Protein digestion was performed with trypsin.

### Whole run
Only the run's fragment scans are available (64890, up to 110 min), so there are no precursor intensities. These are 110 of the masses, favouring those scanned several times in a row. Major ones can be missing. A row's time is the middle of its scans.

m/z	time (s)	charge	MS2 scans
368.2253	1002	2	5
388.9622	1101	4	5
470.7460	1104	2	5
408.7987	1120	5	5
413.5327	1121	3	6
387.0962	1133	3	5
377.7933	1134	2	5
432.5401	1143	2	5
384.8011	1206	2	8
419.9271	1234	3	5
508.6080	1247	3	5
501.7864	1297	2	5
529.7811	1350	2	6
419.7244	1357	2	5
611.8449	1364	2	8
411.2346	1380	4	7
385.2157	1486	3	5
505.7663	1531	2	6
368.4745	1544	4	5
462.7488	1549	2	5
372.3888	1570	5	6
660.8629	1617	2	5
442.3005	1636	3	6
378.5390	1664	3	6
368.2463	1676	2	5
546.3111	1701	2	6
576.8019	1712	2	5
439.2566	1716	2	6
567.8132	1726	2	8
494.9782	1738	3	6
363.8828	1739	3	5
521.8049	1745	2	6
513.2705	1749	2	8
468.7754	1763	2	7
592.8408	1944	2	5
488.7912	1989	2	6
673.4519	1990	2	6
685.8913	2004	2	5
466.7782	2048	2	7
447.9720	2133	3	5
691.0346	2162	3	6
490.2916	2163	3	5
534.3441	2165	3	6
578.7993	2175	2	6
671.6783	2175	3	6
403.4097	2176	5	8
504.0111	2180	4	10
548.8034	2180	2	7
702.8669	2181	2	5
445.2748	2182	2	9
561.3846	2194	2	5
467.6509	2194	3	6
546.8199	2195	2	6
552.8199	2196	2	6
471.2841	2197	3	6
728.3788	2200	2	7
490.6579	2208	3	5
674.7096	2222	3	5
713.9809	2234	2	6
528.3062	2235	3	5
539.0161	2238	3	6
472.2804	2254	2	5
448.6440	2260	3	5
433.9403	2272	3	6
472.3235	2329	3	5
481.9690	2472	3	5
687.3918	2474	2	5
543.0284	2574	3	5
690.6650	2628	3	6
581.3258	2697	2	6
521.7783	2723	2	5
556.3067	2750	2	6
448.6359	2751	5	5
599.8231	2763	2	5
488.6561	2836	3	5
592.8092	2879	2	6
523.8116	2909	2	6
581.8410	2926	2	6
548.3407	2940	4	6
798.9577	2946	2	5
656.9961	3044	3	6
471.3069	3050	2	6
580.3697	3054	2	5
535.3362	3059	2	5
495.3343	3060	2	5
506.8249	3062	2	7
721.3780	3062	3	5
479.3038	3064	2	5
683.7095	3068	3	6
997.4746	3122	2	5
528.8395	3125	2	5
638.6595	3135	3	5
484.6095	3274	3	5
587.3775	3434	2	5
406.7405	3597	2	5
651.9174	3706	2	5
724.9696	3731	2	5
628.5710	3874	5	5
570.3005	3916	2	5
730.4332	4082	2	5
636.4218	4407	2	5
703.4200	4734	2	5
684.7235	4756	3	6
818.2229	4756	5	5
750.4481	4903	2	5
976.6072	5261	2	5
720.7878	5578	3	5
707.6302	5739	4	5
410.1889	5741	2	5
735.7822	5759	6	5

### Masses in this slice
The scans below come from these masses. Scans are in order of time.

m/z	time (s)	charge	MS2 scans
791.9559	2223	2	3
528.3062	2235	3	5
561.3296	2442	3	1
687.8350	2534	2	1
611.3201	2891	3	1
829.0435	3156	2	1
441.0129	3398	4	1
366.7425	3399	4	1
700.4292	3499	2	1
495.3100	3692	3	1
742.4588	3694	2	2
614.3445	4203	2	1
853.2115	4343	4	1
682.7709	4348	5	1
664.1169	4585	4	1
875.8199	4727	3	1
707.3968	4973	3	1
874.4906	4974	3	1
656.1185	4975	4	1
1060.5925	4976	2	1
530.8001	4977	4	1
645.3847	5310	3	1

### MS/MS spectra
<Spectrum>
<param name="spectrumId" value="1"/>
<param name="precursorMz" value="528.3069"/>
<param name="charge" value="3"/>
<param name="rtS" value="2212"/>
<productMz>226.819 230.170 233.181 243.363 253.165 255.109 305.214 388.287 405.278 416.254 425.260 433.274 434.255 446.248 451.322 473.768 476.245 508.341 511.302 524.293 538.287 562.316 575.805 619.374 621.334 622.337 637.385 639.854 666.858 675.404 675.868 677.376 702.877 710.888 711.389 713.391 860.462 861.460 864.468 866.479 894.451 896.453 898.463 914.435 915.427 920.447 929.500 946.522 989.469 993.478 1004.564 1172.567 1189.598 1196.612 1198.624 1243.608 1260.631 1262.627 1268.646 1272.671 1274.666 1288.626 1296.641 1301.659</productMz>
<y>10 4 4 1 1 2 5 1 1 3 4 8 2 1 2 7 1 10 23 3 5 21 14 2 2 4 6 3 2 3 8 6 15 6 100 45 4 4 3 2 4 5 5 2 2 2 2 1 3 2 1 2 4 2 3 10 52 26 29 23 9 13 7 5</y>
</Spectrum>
Proposed peptides:
#1 [+304.2071]-QELRDEGK[+304.2071] - 99%
Peak labels:
  305.214 whole tag
  405.278 a1
  416.254 b4(2+)
  433.274 b1
  446.248 y5-NH3(2+)
  451.322 y1
  473.768 b5(2+)
  508.341 y2
  511.302 y6(2+)
  538.287 b6(2+)
  562.316 b2
  619.374 y3-H2O
  637.385 y3
  675.404 b3
  929.500 b5-NH3
  946.522 b5
  1004.564 y6-NH3

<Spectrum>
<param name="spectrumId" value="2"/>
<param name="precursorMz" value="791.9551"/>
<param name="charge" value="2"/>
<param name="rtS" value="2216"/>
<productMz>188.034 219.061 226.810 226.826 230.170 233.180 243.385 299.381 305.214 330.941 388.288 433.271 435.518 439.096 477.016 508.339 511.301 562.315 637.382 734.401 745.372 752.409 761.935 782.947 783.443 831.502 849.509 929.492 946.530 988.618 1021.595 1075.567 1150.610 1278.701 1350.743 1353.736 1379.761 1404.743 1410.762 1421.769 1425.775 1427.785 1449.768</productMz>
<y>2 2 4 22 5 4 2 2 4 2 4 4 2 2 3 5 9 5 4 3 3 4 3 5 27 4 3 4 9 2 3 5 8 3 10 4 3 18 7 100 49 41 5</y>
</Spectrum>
The same neutral mass as scan 1, in a different charge state and at about the same time. Recurring here: scan 1's b1, b2, b5, y2, y3 and y6(2+).
Proposed peptides:
#1 [+304.2071]-QELRDEGK[+304.2071] - 99%
Peak labels:
  305.214 whole tag
  433.271 b1
  508.339 y2
  511.301 y6(2+)
  562.315 b2
  637.382 y3
  734.401 y4-H2O
  752.409 y4
  782.947 parent-H2O(2+)
  783.443 parent-NH3(2+)
  831.502 b4
  929.492 b5-NH3
  946.530 b5
  1021.595 y6
  1075.567 b6

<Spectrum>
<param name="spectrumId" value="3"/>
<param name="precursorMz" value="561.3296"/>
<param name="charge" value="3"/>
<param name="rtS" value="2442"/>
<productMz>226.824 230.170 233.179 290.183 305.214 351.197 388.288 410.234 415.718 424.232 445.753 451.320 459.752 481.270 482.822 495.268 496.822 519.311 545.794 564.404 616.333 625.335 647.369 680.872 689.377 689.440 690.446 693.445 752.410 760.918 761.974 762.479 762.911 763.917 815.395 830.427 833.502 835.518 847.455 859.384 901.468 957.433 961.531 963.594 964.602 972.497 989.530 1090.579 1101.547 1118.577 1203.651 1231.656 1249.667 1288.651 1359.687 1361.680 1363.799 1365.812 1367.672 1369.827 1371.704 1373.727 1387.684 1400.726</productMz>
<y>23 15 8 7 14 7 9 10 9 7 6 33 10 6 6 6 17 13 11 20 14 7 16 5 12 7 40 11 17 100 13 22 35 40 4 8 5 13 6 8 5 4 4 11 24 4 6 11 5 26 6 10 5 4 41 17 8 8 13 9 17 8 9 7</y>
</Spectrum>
Proposed peptides:
#1 [+304.2071]-REQEAAELK[+304.2071] - 99%
Peak labels:
  305.214 whole tag
  351.197 b3-NH3(2+)
  415.718 b4-NH3(2+)
  424.232 b4(2+)
  451.320 y1
  459.752 b5(2+)
  495.268 b6(2+)
  564.404 y2
  616.333 b8(2+)
  693.445 y3
  830.427 b4-NH3
  835.518 y5
  847.455 b4
  901.468 b5-NH3
  961.531 a6
  972.497 b6-NH3
  989.530 b6
  1090.579 a7
  1101.547 b7-NH3
  1118.577 b7
  1203.651 y8-H2O
  1231.656 b8

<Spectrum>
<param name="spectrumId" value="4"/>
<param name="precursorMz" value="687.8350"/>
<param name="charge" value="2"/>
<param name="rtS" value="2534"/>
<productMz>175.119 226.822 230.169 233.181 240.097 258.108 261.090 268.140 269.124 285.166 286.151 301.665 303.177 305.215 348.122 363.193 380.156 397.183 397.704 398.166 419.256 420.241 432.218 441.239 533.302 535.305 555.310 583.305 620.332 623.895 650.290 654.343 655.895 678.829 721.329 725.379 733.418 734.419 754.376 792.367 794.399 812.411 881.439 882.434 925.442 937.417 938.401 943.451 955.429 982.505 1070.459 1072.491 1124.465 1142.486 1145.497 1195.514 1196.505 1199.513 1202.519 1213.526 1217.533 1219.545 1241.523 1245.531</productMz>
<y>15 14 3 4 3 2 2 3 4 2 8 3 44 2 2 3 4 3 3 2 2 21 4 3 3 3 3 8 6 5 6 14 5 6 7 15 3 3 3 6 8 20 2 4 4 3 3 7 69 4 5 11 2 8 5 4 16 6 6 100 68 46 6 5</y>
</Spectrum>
Proposed peptides:
#1 [+304.2071]-DYAASMEQR - 99%
Peak labels:
  175.119 y1
  240.097 int EQ-H2O
  258.108 int EQ
  261.090 int ME
  285.166 y2-H2O
  286.151 y2-NH3
  303.177 y2
  305.215 whole tag
  348.122 int SME
  420.241 b1
  432.218 y3
  555.310 a2
  583.305 b2
  650.290 y5
  654.343 b3
  678.829 parent-H2O(2+)
  721.329 y6
  725.379 b4
  792.367 y7
  794.399 b5-H2O
  812.411 b5
  925.442 b6-H2O
  937.417 y8-H2O
  938.401 y8-NH3
  943.451 b6
  955.429 y8
  1072.491 b7

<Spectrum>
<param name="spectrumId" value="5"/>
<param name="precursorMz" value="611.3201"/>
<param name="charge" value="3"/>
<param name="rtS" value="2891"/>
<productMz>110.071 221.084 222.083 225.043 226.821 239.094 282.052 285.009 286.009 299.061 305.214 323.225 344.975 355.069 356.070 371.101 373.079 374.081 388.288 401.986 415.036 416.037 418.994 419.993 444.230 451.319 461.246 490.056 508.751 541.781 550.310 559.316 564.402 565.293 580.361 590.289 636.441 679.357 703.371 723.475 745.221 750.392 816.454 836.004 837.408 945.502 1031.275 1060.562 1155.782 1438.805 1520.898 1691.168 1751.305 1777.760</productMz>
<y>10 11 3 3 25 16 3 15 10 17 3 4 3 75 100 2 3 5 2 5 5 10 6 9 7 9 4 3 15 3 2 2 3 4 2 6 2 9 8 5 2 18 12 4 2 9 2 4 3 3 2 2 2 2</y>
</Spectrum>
Proposed peptides:
#1 [+304.2071]-SSAEAHELIESAQR - 99%
Peak labels:
  110.071 immonium H
  305.214 whole tag
  444.230 b6(2+)
  461.246 y4
  508.751 b7(2+)
  541.781 y9(2+)
  550.310 b3
  565.293 b8(2+)
  590.289 y5
  679.357 b4
  703.371 y6
  750.392 b5
  816.454 y7
  945.502 y8

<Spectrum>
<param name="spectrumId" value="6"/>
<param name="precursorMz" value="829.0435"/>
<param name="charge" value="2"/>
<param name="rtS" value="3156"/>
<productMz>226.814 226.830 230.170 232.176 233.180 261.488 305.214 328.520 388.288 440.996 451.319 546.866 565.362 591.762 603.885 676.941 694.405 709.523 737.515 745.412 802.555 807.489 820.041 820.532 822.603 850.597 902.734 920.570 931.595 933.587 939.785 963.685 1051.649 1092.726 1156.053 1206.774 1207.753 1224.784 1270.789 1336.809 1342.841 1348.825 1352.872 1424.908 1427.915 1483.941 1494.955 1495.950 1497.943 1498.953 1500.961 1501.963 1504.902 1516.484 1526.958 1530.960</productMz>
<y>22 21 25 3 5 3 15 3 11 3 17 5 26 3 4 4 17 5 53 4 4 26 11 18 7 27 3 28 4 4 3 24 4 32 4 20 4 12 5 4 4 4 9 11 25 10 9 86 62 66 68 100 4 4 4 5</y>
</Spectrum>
Proposed peptides:
#1 [+304.2071]-K[+304.2071]ILADGK[+304.2071] - 35%
Peak labels:
  305.214 whole tag
  451.319 y1
  603.885 b6(2+)
  694.405 y4
  709.523 a1
  737.515 b1
  807.489 y5
  820.041 parent-H2O(2+)
  820.532 parent-NH3(2+)
  822.603 a2
  850.597 b2
  920.570 y6
  963.685 b3
  1206.774 b6

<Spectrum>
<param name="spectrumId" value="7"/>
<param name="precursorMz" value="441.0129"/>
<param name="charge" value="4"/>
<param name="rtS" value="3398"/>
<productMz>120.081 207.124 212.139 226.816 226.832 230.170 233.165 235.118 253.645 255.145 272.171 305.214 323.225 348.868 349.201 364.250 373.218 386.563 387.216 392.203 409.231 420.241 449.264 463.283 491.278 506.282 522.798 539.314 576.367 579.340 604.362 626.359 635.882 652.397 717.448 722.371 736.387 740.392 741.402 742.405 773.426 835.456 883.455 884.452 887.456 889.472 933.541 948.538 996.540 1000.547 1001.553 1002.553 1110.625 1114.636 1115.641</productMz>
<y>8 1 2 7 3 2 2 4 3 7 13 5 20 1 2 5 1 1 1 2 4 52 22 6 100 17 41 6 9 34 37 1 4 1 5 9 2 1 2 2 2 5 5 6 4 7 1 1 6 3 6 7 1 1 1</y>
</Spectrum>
Proposed peptides: no peptide assigned

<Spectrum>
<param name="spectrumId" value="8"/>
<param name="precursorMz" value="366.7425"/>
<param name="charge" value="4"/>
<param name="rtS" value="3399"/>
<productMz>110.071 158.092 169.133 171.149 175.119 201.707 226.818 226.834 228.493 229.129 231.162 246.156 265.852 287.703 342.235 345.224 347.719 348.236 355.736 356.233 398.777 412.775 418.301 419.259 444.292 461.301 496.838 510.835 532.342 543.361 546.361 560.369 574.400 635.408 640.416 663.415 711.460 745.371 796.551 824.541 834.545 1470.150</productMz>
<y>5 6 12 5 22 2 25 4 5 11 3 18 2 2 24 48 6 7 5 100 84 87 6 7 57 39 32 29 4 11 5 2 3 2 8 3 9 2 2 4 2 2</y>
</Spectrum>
Proposed peptides:
#1 [+304.2071]-RLHIPVVVAR - 99%
Peak labels:
  110.071 immonium H
  158.092 y1-NH3
  175.119 y1
  229.129 y2-NH3
  231.162 b1(2+)
  246.156 y2
  287.703 b2(2+)
  345.224 y3
  347.719 b3-NH3(2+)
  356.233 b3(2+)
  412.775 b4(2+)
  444.292 y4
  461.301 b5(2+)
  510.835 b6(2+)
  543.361 y5
  560.369 b7(2+)
  574.400 b2
  640.416 y6
  711.460 b3
  796.551 a4
  824.541 b4

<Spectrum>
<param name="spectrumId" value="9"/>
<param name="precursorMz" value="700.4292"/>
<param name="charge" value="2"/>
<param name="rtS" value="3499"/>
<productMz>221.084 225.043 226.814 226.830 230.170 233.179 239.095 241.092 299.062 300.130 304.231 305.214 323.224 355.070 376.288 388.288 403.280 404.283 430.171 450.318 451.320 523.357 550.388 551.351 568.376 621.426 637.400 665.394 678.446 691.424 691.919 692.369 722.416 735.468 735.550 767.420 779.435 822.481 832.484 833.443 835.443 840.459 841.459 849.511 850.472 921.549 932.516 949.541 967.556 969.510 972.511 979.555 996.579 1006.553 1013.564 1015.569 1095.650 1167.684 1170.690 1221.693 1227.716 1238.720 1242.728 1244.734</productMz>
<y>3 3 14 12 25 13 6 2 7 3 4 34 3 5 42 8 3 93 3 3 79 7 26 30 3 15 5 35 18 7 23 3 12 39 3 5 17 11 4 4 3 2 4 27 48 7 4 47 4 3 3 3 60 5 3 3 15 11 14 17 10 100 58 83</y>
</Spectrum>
Proposed peptides:
#1 [+304.2071]-VFNGGAVK[+304.2071] - 99%
Peak labels:
  300.130 int NGGA
  305.214 whole tag
  376.288 a1
  404.283 b1
  451.320 y1
  523.357 a2
  550.388 y2
  551.351 b2
  621.426 y3
  637.400 a3
  665.394 b3
  678.446 y4
  691.424 parent-H2O(2+)
  691.919 parent-NH3(2+)
  722.416 b4
  735.468 y5
  779.435 b5
  822.481 a6
  832.484 y6-NH3
  833.443 b6-NH3
  849.511 y6
  850.472 b6
  921.549 a7
  932.516 b7-NH3
  949.541 b7
  979.555 y7-NH3
  996.579 y7

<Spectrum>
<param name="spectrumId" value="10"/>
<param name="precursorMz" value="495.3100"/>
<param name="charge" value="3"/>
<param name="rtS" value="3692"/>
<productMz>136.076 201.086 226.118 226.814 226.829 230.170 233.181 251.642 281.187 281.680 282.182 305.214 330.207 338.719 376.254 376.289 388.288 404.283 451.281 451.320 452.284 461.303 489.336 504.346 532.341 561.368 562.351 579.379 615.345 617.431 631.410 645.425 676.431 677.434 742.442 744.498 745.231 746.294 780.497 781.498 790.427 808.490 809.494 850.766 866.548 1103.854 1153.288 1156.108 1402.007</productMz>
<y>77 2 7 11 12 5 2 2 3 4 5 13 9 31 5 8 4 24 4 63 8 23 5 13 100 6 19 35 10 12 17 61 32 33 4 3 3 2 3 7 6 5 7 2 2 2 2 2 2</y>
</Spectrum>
Proposed peptides:
#1 [+304.2071]-VGALYPQK[+304.2071] - 99%
Peak labels:
  136.076 immonium Y
  226.118 int PQ
  281.680 y2-NH3(2+)
  305.214 whole tag
  330.207 y3-NH3(2+)
  338.719 y3(2+)
  376.289 a1
  404.283 b1
  451.320 y1
  461.303 b2
  504.346 a3
  532.341 b3
  561.368 y2-H2O
  562.351 y2-NH3
  579.379 y2
  617.431 a4
  645.425 b4
  676.431 y3
  780.497 a5
  808.490 b5

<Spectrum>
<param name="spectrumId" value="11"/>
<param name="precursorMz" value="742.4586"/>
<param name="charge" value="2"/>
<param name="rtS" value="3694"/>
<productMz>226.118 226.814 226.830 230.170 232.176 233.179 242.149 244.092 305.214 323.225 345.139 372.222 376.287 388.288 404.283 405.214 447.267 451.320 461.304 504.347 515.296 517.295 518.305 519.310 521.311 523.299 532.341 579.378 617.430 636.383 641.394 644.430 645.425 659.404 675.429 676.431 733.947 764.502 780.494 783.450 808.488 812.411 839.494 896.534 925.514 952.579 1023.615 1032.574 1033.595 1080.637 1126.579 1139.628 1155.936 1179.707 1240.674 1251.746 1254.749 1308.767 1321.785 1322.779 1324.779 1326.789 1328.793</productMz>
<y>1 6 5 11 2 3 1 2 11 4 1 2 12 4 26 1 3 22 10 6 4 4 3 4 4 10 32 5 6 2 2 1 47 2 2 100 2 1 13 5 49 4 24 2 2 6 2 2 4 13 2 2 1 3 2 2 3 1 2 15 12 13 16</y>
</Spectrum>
The same neutral mass as scan 10, at another charge and at about the same time. Recurring here: that scan's b1, b2, b3, b4, b5, y1, y2 and y3.
Proposed peptides:
#1 [+304.2071]-VGALYPQK[+304.2071] - 99%
Peak labels:
  226.118 int PQ
  242.149 int GAL
  305.214 whole tag
  376.287 a1
  404.283 b1
  405.214 int GALY
  451.320 y1
  461.304 b2
  504.347 a3
  532.341 b3
  579.378 y2
  617.430 a4
  645.425 b4
  659.404 y3-NH3
  676.431 y3
  733.947 parent-NH3(2+)
  780.494 a5
  808.488 b5
  839.494 y4
  952.579 y5
  1023.615 y6
  1033.595 b7
  1080.637 y7

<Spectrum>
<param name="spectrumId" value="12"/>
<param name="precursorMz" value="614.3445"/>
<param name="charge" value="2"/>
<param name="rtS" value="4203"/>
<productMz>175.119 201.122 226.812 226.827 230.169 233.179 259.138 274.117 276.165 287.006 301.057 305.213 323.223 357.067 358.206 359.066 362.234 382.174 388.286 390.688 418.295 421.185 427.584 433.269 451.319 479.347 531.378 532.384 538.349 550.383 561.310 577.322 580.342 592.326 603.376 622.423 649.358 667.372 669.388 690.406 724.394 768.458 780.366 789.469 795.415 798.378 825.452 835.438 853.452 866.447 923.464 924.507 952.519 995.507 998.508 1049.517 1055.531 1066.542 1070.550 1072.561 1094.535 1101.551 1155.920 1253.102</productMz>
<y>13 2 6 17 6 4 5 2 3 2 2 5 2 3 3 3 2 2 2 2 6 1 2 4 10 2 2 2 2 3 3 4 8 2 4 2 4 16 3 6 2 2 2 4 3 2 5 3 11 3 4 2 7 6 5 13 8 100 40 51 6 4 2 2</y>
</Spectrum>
Proposed peptides:
#1 [+304.2071]-GAFSWVTR - 99%
Peak labels:
  175.119 y1
  259.138 y2-NH3
  276.165 y2
  305.213 whole tag
  358.206 y3-NH3
  362.234 b1
  433.269 b2
  561.310 y4
  580.342 b3
  649.358 b4-H2O
  667.372 b4
  795.415 y6
  825.452 a5
  835.438 b5-H2O
  853.452 b5
  866.447 y7
  952.519 b6

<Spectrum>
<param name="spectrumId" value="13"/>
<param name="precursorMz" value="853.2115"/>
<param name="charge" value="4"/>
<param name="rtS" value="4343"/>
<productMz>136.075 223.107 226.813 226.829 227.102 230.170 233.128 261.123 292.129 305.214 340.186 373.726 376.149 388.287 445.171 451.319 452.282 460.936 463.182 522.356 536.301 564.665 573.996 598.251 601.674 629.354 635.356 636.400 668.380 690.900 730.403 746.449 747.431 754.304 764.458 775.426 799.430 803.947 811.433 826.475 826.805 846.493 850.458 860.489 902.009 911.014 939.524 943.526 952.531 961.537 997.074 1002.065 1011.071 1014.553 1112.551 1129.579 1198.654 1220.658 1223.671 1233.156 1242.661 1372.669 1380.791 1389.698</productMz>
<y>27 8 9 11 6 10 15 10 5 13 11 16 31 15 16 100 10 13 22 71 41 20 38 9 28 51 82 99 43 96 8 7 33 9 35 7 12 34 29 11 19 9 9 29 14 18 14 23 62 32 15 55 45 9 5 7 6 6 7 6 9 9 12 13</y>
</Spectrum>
Proposed peptides:
#1 [+304.2071]-FIMDK[+304.2071]HPEITTVPYDSYQNAK[+304.2071] - 99%
Peak labels:
  136.075 immonium Y
  227.102 int PE
  233.128 int PY-CO
  261.123 int PY
  292.129 int YQ
  305.214 whole tag
  340.186 int PEI
  376.149 int PYD
  451.319 y1
  452.282 b1
  460.936 b6(3+)
  463.182 int PYDS
  522.356 y2
  536.301 b8(3+)
  573.996 b9(3+)
  636.400 y3
  690.900 b6(2+)
  746.449 y4-H2O
  747.431 y4-NH3
  754.304 int PYDSYQ
  764.458 y4
  799.430 b15(3+)
  803.947 b8(2+)
  811.433 b4
  860.489 b9(2+)
  902.009 b10-H2O(2+)
  911.014 b10(2+)
  952.531 b11-H2O(2+)
  961.537 b11(2+)
  1002.065 b12-H2O(2+)
  1011.071 b12(2+)
  1014.553 y6
  1112.551 y7-NH3
  1129.579 y7
  1233.156 b16-H2O(2+)
  1372.669 y9-NH3
  1380.791 b6
  1389.698 y9

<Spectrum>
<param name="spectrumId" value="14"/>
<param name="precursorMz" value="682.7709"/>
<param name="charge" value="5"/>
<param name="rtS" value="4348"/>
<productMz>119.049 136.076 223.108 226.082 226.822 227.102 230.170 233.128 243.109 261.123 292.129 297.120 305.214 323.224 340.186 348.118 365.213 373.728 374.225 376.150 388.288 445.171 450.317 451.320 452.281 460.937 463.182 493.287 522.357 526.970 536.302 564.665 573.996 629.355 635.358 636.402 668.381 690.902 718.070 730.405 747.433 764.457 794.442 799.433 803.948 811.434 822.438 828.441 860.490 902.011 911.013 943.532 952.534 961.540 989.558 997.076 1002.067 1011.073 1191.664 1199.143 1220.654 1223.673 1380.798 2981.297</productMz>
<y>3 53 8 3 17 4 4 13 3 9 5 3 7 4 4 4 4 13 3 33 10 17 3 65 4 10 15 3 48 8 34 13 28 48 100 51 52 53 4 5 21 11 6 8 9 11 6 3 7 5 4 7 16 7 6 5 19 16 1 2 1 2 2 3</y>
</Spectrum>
Same neutral mass as scan 13, in a different charge state and at about the same time. Shared peaks include that scan's b10(2+), b11(2+), b12(2+), b15(3+), y1, y2, y3 and y4.
Proposed peptides:
#1 [+304.2071]-FIMDK[+304.2071]HPEITTVPYDSYQNAK[+304.2071] - 99%
Peak labels:
  136.076 immonium Y
  227.102 int PE
  233.128 int PY-CO
  243.109 int QN
  261.123 int PY
  292.129 int YQ
  305.214 whole tag
  340.186 int PEI
  376.150 int PYD
  451.320 y1
  452.281 b1
  460.937 b6(3+)
  463.182 int PYDS
  493.287 b7(3+)
  522.357 y2
  536.302 b8(3+)
  573.996 b9(3+)
  636.402 y3
  690.902 b6(2+)
  747.433 y4-NH3
  764.457 y4
  799.433 b15(3+)
  803.948 b8(2+)
  811.434 b4
  828.441 b16(3+)
  860.490 b9(2+)
  902.011 b10-H2O(2+)
  911.013 b10(2+)
  952.534 b11-H2O(2+)
  961.540 b11(2+)
  1002.067 b12-H2O(2+)
  1011.073 b12(2+)
  1380.798 b6

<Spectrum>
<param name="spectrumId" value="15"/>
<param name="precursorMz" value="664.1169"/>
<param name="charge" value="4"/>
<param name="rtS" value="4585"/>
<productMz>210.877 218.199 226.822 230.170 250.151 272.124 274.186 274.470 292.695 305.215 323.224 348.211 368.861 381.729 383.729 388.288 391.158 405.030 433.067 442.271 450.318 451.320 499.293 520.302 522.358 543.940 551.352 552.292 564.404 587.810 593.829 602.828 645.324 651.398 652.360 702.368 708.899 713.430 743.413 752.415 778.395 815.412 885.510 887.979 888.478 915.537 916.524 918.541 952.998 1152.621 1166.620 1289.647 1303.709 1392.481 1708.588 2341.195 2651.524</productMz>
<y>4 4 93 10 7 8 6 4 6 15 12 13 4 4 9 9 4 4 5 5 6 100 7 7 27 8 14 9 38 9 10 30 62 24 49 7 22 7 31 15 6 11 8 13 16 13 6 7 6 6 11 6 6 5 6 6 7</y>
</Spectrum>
Proposed peptides:
#1 [+304.2071]-DRVEDATLVLSVGDEVEAK[+304.2071] - 80%
Peak labels:
  272.124 int VGD
  305.215 whole tag
  451.320 y1
  522.358 y2
  593.829 b8-H2O(2+)
  602.828 b8(2+)
  651.398 y3
  652.360 b9(2+)
  708.899 b10(2+)
  743.413 b11-H2O(2+)
  752.415 b11(2+)
  887.979 b14(2+)
  888.478 b14(2+) iso1
  1303.709 b9

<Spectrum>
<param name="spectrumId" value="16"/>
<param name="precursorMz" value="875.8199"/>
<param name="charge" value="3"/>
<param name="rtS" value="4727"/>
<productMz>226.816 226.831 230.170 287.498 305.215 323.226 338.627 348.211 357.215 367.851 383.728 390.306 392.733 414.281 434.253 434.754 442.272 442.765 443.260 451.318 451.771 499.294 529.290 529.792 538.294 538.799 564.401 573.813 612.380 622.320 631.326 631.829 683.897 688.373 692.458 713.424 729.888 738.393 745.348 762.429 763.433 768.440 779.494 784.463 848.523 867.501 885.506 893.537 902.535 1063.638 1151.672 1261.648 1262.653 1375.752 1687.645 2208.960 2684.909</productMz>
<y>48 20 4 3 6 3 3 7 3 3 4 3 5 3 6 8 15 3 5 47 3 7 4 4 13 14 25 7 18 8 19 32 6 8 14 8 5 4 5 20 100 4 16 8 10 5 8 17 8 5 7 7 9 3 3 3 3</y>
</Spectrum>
Proposed peptides:
#1 [+304.2071]-HGITATW[+3.9949]ADLTSGLNSGAIK[+304.2071] - 90%
Peak labels:
  305.215 whole tag
  348.211 b4-H2O(2+)
  357.215 b4(2+)
  383.728 b5-H2O(2+)
  392.733 b5(2+)
  414.281 a1
  434.253 b6-H2O(2+)
  442.272 b1
  443.260 b6(2+)
  451.318 y1
  499.294 b2
  529.290 b7-H2O(2+)
  529.792 b7-H2O(2+) iso1
  538.294 b7(2+)
  538.799 b7(2+) iso1
  564.401 y2
  573.813 b8(2+)
  612.380 b3
  622.320 b9-H2O(2+)
  631.326 b9(2+)
  692.458 y4
  713.424 b4
  738.393 b11(2+)
  779.494 y5
  784.463 b5
  867.501 b6-H2O
  885.506 b6
  893.537 y6
  1063.638 y8
  1261.648 b9
  1262.653 b9 iso1

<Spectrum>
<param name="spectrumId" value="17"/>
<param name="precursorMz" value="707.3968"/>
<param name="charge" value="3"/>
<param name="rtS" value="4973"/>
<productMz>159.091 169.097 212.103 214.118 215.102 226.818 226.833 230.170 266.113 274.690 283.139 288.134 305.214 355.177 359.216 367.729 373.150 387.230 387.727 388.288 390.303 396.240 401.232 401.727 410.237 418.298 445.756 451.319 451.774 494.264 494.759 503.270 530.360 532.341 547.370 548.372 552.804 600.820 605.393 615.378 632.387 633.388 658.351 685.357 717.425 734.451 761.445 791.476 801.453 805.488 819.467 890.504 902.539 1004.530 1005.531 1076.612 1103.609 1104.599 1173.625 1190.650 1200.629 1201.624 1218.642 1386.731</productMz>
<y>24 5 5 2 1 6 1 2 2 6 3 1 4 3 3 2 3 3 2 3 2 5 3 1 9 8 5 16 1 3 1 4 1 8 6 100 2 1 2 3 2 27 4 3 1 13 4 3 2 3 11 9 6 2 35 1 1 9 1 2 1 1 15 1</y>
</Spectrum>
Proposed peptides:
#1 [+304.2071]-INTWADVNPAWPK[+304.2071] - 99%
Peak labels:
  159.091 immonium W
  169.097 int PA
  212.103 int NP
  214.118 int VN
  215.102 int DV
  274.690 y2(2+)
  283.139 int NPA
  288.134 int TW
  305.214 whole tag
  355.177 int PAW
  359.216 y3-NH3(2+)
  367.729 y3(2+)
  373.150 int WAD
  390.303 a1
  418.298 b1
  451.319 y1
  451.774 y5(2+)
  530.360 y2-H2O
  532.341 b2
  548.372 y2
  605.393 a3
  615.378 b3-H2O
  633.388 b3
  717.425 y3-NH3
  734.451 y3
  791.476 a4
  801.453 b4-H2O
  805.488 y4
  819.467 b4
  890.504 b5
  902.539 y5
  1005.531 b6
  1104.599 b7
  1190.650 a8
  1200.629 b8-H2O
  1201.624 b8-NH3
  1218.642 b8
  1386.731 b10

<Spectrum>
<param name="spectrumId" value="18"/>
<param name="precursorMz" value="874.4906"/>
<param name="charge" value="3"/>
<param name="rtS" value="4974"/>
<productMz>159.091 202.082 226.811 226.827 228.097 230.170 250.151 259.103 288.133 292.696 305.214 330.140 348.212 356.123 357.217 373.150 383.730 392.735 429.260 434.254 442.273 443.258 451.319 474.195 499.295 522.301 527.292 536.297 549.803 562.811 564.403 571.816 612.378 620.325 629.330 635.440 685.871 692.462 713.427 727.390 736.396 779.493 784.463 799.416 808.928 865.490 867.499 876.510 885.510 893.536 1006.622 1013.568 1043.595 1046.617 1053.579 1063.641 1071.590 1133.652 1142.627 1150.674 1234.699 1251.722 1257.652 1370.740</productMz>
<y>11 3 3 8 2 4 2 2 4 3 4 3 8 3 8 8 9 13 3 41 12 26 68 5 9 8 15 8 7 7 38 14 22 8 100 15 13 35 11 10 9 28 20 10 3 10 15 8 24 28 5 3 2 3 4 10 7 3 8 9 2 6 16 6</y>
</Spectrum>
Relative to scan 16, the neutral mass is about 3.99 Da lighter. Recurring here: scan 16's b6, b6(2+), y1, y2, y4, y5, y6 and y8. Shifted by that mass, divided by the ion's charge: scan 16's b7(2+) to 536.297, b8(2+) to 571.816, b9 to 1257.652, b9(2+) to 629.330, b11(2+) to 736.396.
Proposed peptides:
#1 [+304.2071]-HGITATWADLTSGLNSGAIK[+304.2071] - 99%
Peak labels:
  159.091 immonium W
  202.082 int NS
  250.151 b2(2+)
  259.103 int NSG
  288.133 int TW
  305.214 whole tag
  330.140 int NSGA
  348.212 b4-H2O(2+)
  357.217 b4(2+)
  373.150 int WAD
  383.730 b5-H2O(2+)
  392.735 b5(2+)
  434.254 b6-H2O(2+)
  442.273 b1
  443.258 b6(2+)
  451.319 y1
  474.195 int TWAD
  499.295 b2
  527.292 b7-H2O(2+)
  536.297 b7(2+)
  562.811 b8-H2O(2+)
  564.403 y2
  571.816 b8(2+)
  612.378 b3
  620.325 b9-H2O(2+)
  629.330 b9(2+)
  635.440 y3
  685.871 b10(2+)
  692.462 y4
  713.427 b4
  727.390 b11-H2O(2+)
  736.396 b11(2+)
  779.493 y5
  784.463 b5
  799.416 b13-H2O(2+)
  867.499 b6-H2O
  876.510 y6-NH3
  885.510 b6
  893.536 y6
  1006.622 y7
  1043.595 a7
  1046.617 y8-NH3
  1053.579 b7-H2O
  1063.641 y8
  1071.590 b7
  1133.652 y9-NH3
  1142.627 b8
  1150.674 y9
  1234.699 y10-NH3
  1251.722 y10
  1257.652 b9
  1370.740 b10

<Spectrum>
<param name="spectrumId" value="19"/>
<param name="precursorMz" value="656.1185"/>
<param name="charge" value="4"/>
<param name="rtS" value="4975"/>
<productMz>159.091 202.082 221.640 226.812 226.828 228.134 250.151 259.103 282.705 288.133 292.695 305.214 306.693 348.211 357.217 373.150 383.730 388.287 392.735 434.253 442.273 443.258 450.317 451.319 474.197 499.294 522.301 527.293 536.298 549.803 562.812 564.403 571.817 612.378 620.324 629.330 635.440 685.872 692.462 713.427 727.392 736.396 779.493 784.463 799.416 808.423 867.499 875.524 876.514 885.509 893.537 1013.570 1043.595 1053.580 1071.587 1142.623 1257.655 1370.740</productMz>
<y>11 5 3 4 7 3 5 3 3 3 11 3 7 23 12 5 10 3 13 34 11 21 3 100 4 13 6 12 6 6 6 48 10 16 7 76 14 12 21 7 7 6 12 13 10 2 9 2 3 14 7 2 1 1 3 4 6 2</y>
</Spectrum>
Same neutral mass as scan 18, at another charge and at about the same time. The peaks in common include that scan's b10(2+), b11(2+), y1, y2, y3, y4, y5 and y6.
Proposed peptides:
#1 [+304.2071]-HGITATWADLTSGLNSGAIK[+304.2071] - 99%
Peak labels:
  159.091 immonium W
  202.082 int NS
  221.640 b1(2+)
  228.134 int LN
  250.151 b2(2+)
  259.103 int NSG
  282.705 y2(2+)
  288.133 int TW
  305.214 whole tag
  306.693 b3(2+)
  348.211 b4-H2O(2+)
  357.217 b4(2+)
  373.150 int WAD
  383.730 b5-H2O(2+)
  392.735 b5(2+)
  434.253 b6-H2O(2+)
  442.273 b1
  443.258 b6(2+)
  451.319 y1
  474.197 int TWAD
  499.294 b2
  527.293 b7-H2O(2+)
  536.298 b7(2+)
  562.812 b8-H2O(2+)
  564.403 y2
  571.817 b8(2+)
  612.378 b3
  620.324 b9-H2O(2+)
  629.330 b9(2+)
  635.440 y3
  685.872 b10(2+)
  692.462 y4
  713.427 b4
  727.392 b11-H2O(2+)
  736.396 b11(2+)
  779.493 y5
  784.463 b5
  799.416 b13-H2O(2+)
  808.423 b13(2+)
  867.499 b6-H2O
  875.524 y6-H2O
  876.514 y6-NH3
  885.509 b6
  893.537 y6
  1043.595 a7
  1053.580 b7-H2O
  1071.587 b7
  1142.623 b8
  1257.655 b9
  1370.740 b10

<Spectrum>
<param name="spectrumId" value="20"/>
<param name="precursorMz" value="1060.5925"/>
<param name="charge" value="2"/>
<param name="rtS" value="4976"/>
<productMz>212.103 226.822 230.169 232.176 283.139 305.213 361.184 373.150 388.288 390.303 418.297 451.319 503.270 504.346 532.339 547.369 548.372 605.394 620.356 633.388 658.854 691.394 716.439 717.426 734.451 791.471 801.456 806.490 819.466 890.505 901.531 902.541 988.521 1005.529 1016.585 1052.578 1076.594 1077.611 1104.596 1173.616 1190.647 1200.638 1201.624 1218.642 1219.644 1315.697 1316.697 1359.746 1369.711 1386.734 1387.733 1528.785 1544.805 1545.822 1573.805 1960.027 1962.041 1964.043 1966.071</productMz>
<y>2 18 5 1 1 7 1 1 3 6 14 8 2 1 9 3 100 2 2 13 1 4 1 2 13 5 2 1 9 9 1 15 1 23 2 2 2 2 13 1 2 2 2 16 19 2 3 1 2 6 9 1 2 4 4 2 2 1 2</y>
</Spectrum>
The same neutral mass as scan 17, at another charge and at about the same time. Recurring here: that scan's b6, b7, b8, b10, y1, y2, y3 and y5.
Proposed peptides:
#1 [+304.2071]-INTWADVNPAWPK[+304.2071] - 99%
Peak labels:
  212.103 int NP
  283.139 int NPA
  305.213 whole tag
  373.150 int WAD
  390.303 a1
  418.297 b1
  451.319 y1
  504.346 a2
  532.339 b2
  548.372 y2
  605.394 a3
  633.388 b3
  716.439 y3-H2O
  717.426 y3-NH3
  734.451 y3
  791.471 a4
  801.456 b4-H2O
  819.466 b4
  890.505 b5
  902.541 y5
  1005.529 b6
  1016.585 y6
  1104.596 b7
  1190.647 a8
  1200.638 b8-H2O
  1201.624 b8-NH3
  1218.642 b8
  1219.644 b8 iso1
  1315.697 b9
  1316.697 b9 iso1
  1369.711 b10-NH3
  1386.734 b10
  1387.733 b10 iso1

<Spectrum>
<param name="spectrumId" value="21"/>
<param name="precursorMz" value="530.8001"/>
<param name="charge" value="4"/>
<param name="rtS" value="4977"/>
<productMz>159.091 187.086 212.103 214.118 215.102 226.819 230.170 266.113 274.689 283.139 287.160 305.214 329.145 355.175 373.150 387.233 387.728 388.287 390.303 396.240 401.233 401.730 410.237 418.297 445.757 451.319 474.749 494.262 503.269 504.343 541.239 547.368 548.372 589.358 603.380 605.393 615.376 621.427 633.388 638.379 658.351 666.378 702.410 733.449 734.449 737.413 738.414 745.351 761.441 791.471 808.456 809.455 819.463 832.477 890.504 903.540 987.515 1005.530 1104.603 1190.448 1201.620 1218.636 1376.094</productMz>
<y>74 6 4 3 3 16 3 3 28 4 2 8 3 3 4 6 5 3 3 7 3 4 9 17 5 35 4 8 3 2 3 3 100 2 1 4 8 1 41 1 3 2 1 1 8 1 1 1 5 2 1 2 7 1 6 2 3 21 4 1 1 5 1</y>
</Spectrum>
Same neutral mass as scan 20, in a different charge state and at about the same time. The peaks in common include that scan's b4, b5, b6, b7, b8, y1, y2 and y3.
Proposed peptides:
#1 [+304.2071]-INTWADVNPAWPK[+304.2071] - 99%
Peak labels:
  159.091 immonium W
  212.103 int NP
  214.118 int VN
  215.102 int DV
  274.689 y2(2+)
  283.139 int NPA
  305.214 whole tag
  329.145 int DVN
  355.175 int PAW
  373.150 int WAD
  390.303 a1
  418.297 b1
  451.319 y1
  504.343 a2
  548.372 y2
  605.393 a3
  615.376 b3-H2O
  633.388 b3
  734.449 y3
  791.471 a4
  819.463 b4
  890.504 b5
  987.515 b6-H2O
  1005.530 b6
  1104.603 b7
  1201.620 b8-NH3
  1218.636 b8

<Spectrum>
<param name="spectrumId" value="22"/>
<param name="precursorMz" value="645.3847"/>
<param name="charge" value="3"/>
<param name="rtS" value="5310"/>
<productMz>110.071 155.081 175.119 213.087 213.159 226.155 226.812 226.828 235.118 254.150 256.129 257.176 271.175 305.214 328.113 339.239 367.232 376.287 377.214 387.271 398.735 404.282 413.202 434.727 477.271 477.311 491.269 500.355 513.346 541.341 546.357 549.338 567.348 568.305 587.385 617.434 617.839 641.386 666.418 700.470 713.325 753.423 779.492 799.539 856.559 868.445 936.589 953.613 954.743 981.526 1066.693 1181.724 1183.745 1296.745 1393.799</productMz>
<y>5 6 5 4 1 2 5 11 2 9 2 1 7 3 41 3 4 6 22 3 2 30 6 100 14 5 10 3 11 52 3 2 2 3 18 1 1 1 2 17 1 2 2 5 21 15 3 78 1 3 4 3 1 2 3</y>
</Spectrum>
Proposed peptides:
#1 [+304.2071]-VHPDDIPGVISLVLR - 99%
Peak labels:
  110.071 immonium H
  155.081 int PG
  175.119 y1
  213.087 int PD
  213.159 int VI
  235.118 int HP
  254.150 int PGV
  271.175 b2(2+)
  305.214 whole tag
  328.113 int PDD
  367.232 int IPGV
  376.287 a1
  377.214 b4(2+)
  387.271 y3
  404.282 b1
  434.727 b5(2+)
  477.311 y9(2+)
  491.269 b6(2+)
  500.355 y4
  513.346 a2
  541.341 b2
  567.348 int PGVISL
  568.305 b8(2+)
  587.385 y5
  617.839 b9(2+)
  700.470 y6
  753.423 b4
  799.539 y7
  856.559 y8
  868.445 b5
  936.589 y9-NH3
  953.613 y9
  981.526 b6
  1066.693 y10
  1181.724 y11
  1296.745 y12
  1393.799 y13

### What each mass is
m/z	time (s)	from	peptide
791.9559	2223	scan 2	[+304.2071]-QELRDEGK[+304.2071]
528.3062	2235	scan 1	[+304.2071]-QELRDEGK[+304.2071]
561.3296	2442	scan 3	[+304.2071]-REQEAAELK[+304.2071]
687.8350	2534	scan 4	[+304.2071]-DYAASMEQR
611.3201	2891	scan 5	[+304.2071]-SSAEAHELIESAQR
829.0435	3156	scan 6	[+304.2071]-K[+304.2071]ILADGK[+304.2071] (only a guess)
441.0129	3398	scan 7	unassigned
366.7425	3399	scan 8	[+304.2071]-RLHIPVVVAR
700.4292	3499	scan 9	[+304.2071]-VFNGGAVK[+304.2071]
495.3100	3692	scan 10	[+304.2071]-VGALYPQK[+304.2071]
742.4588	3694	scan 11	[+304.2071]-VGALYPQK[+304.2071]
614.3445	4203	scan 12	[+304.2071]-GAFSWVTR
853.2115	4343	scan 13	[+304.2071]-FIMDK[+304.2071]HPEITTVPYDSYQNAK[+304.2071]
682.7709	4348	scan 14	[+304.2071]-FIMDK[+304.2071]HPEITTVPYDSYQNAK[+304.2071]
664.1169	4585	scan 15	[+304.2071]-DRVEDATLVLSVGDEVEAK[+304.2071] (uncertain)
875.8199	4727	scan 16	[+304.2071]-HGITATW[+3.9949]ADLTSGLNSGAIK[+304.2071]
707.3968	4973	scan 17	[+304.2071]-INTWADVNPAWPK[+304.2071]
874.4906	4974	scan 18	[+304.2071]-HGITATWADLTSGLNSGAIK[+304.2071]
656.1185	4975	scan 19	[+304.2071]-HGITATWADLTSGLNSGAIK[+304.2071]
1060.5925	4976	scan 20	[+304.2071]-INTWADVNPAWPK[+304.2071]
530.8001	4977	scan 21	[+304.2071]-INTWADVNPAWPK[+304.2071]
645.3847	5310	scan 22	[+304.2071]-VHPDDIPGVISLVLR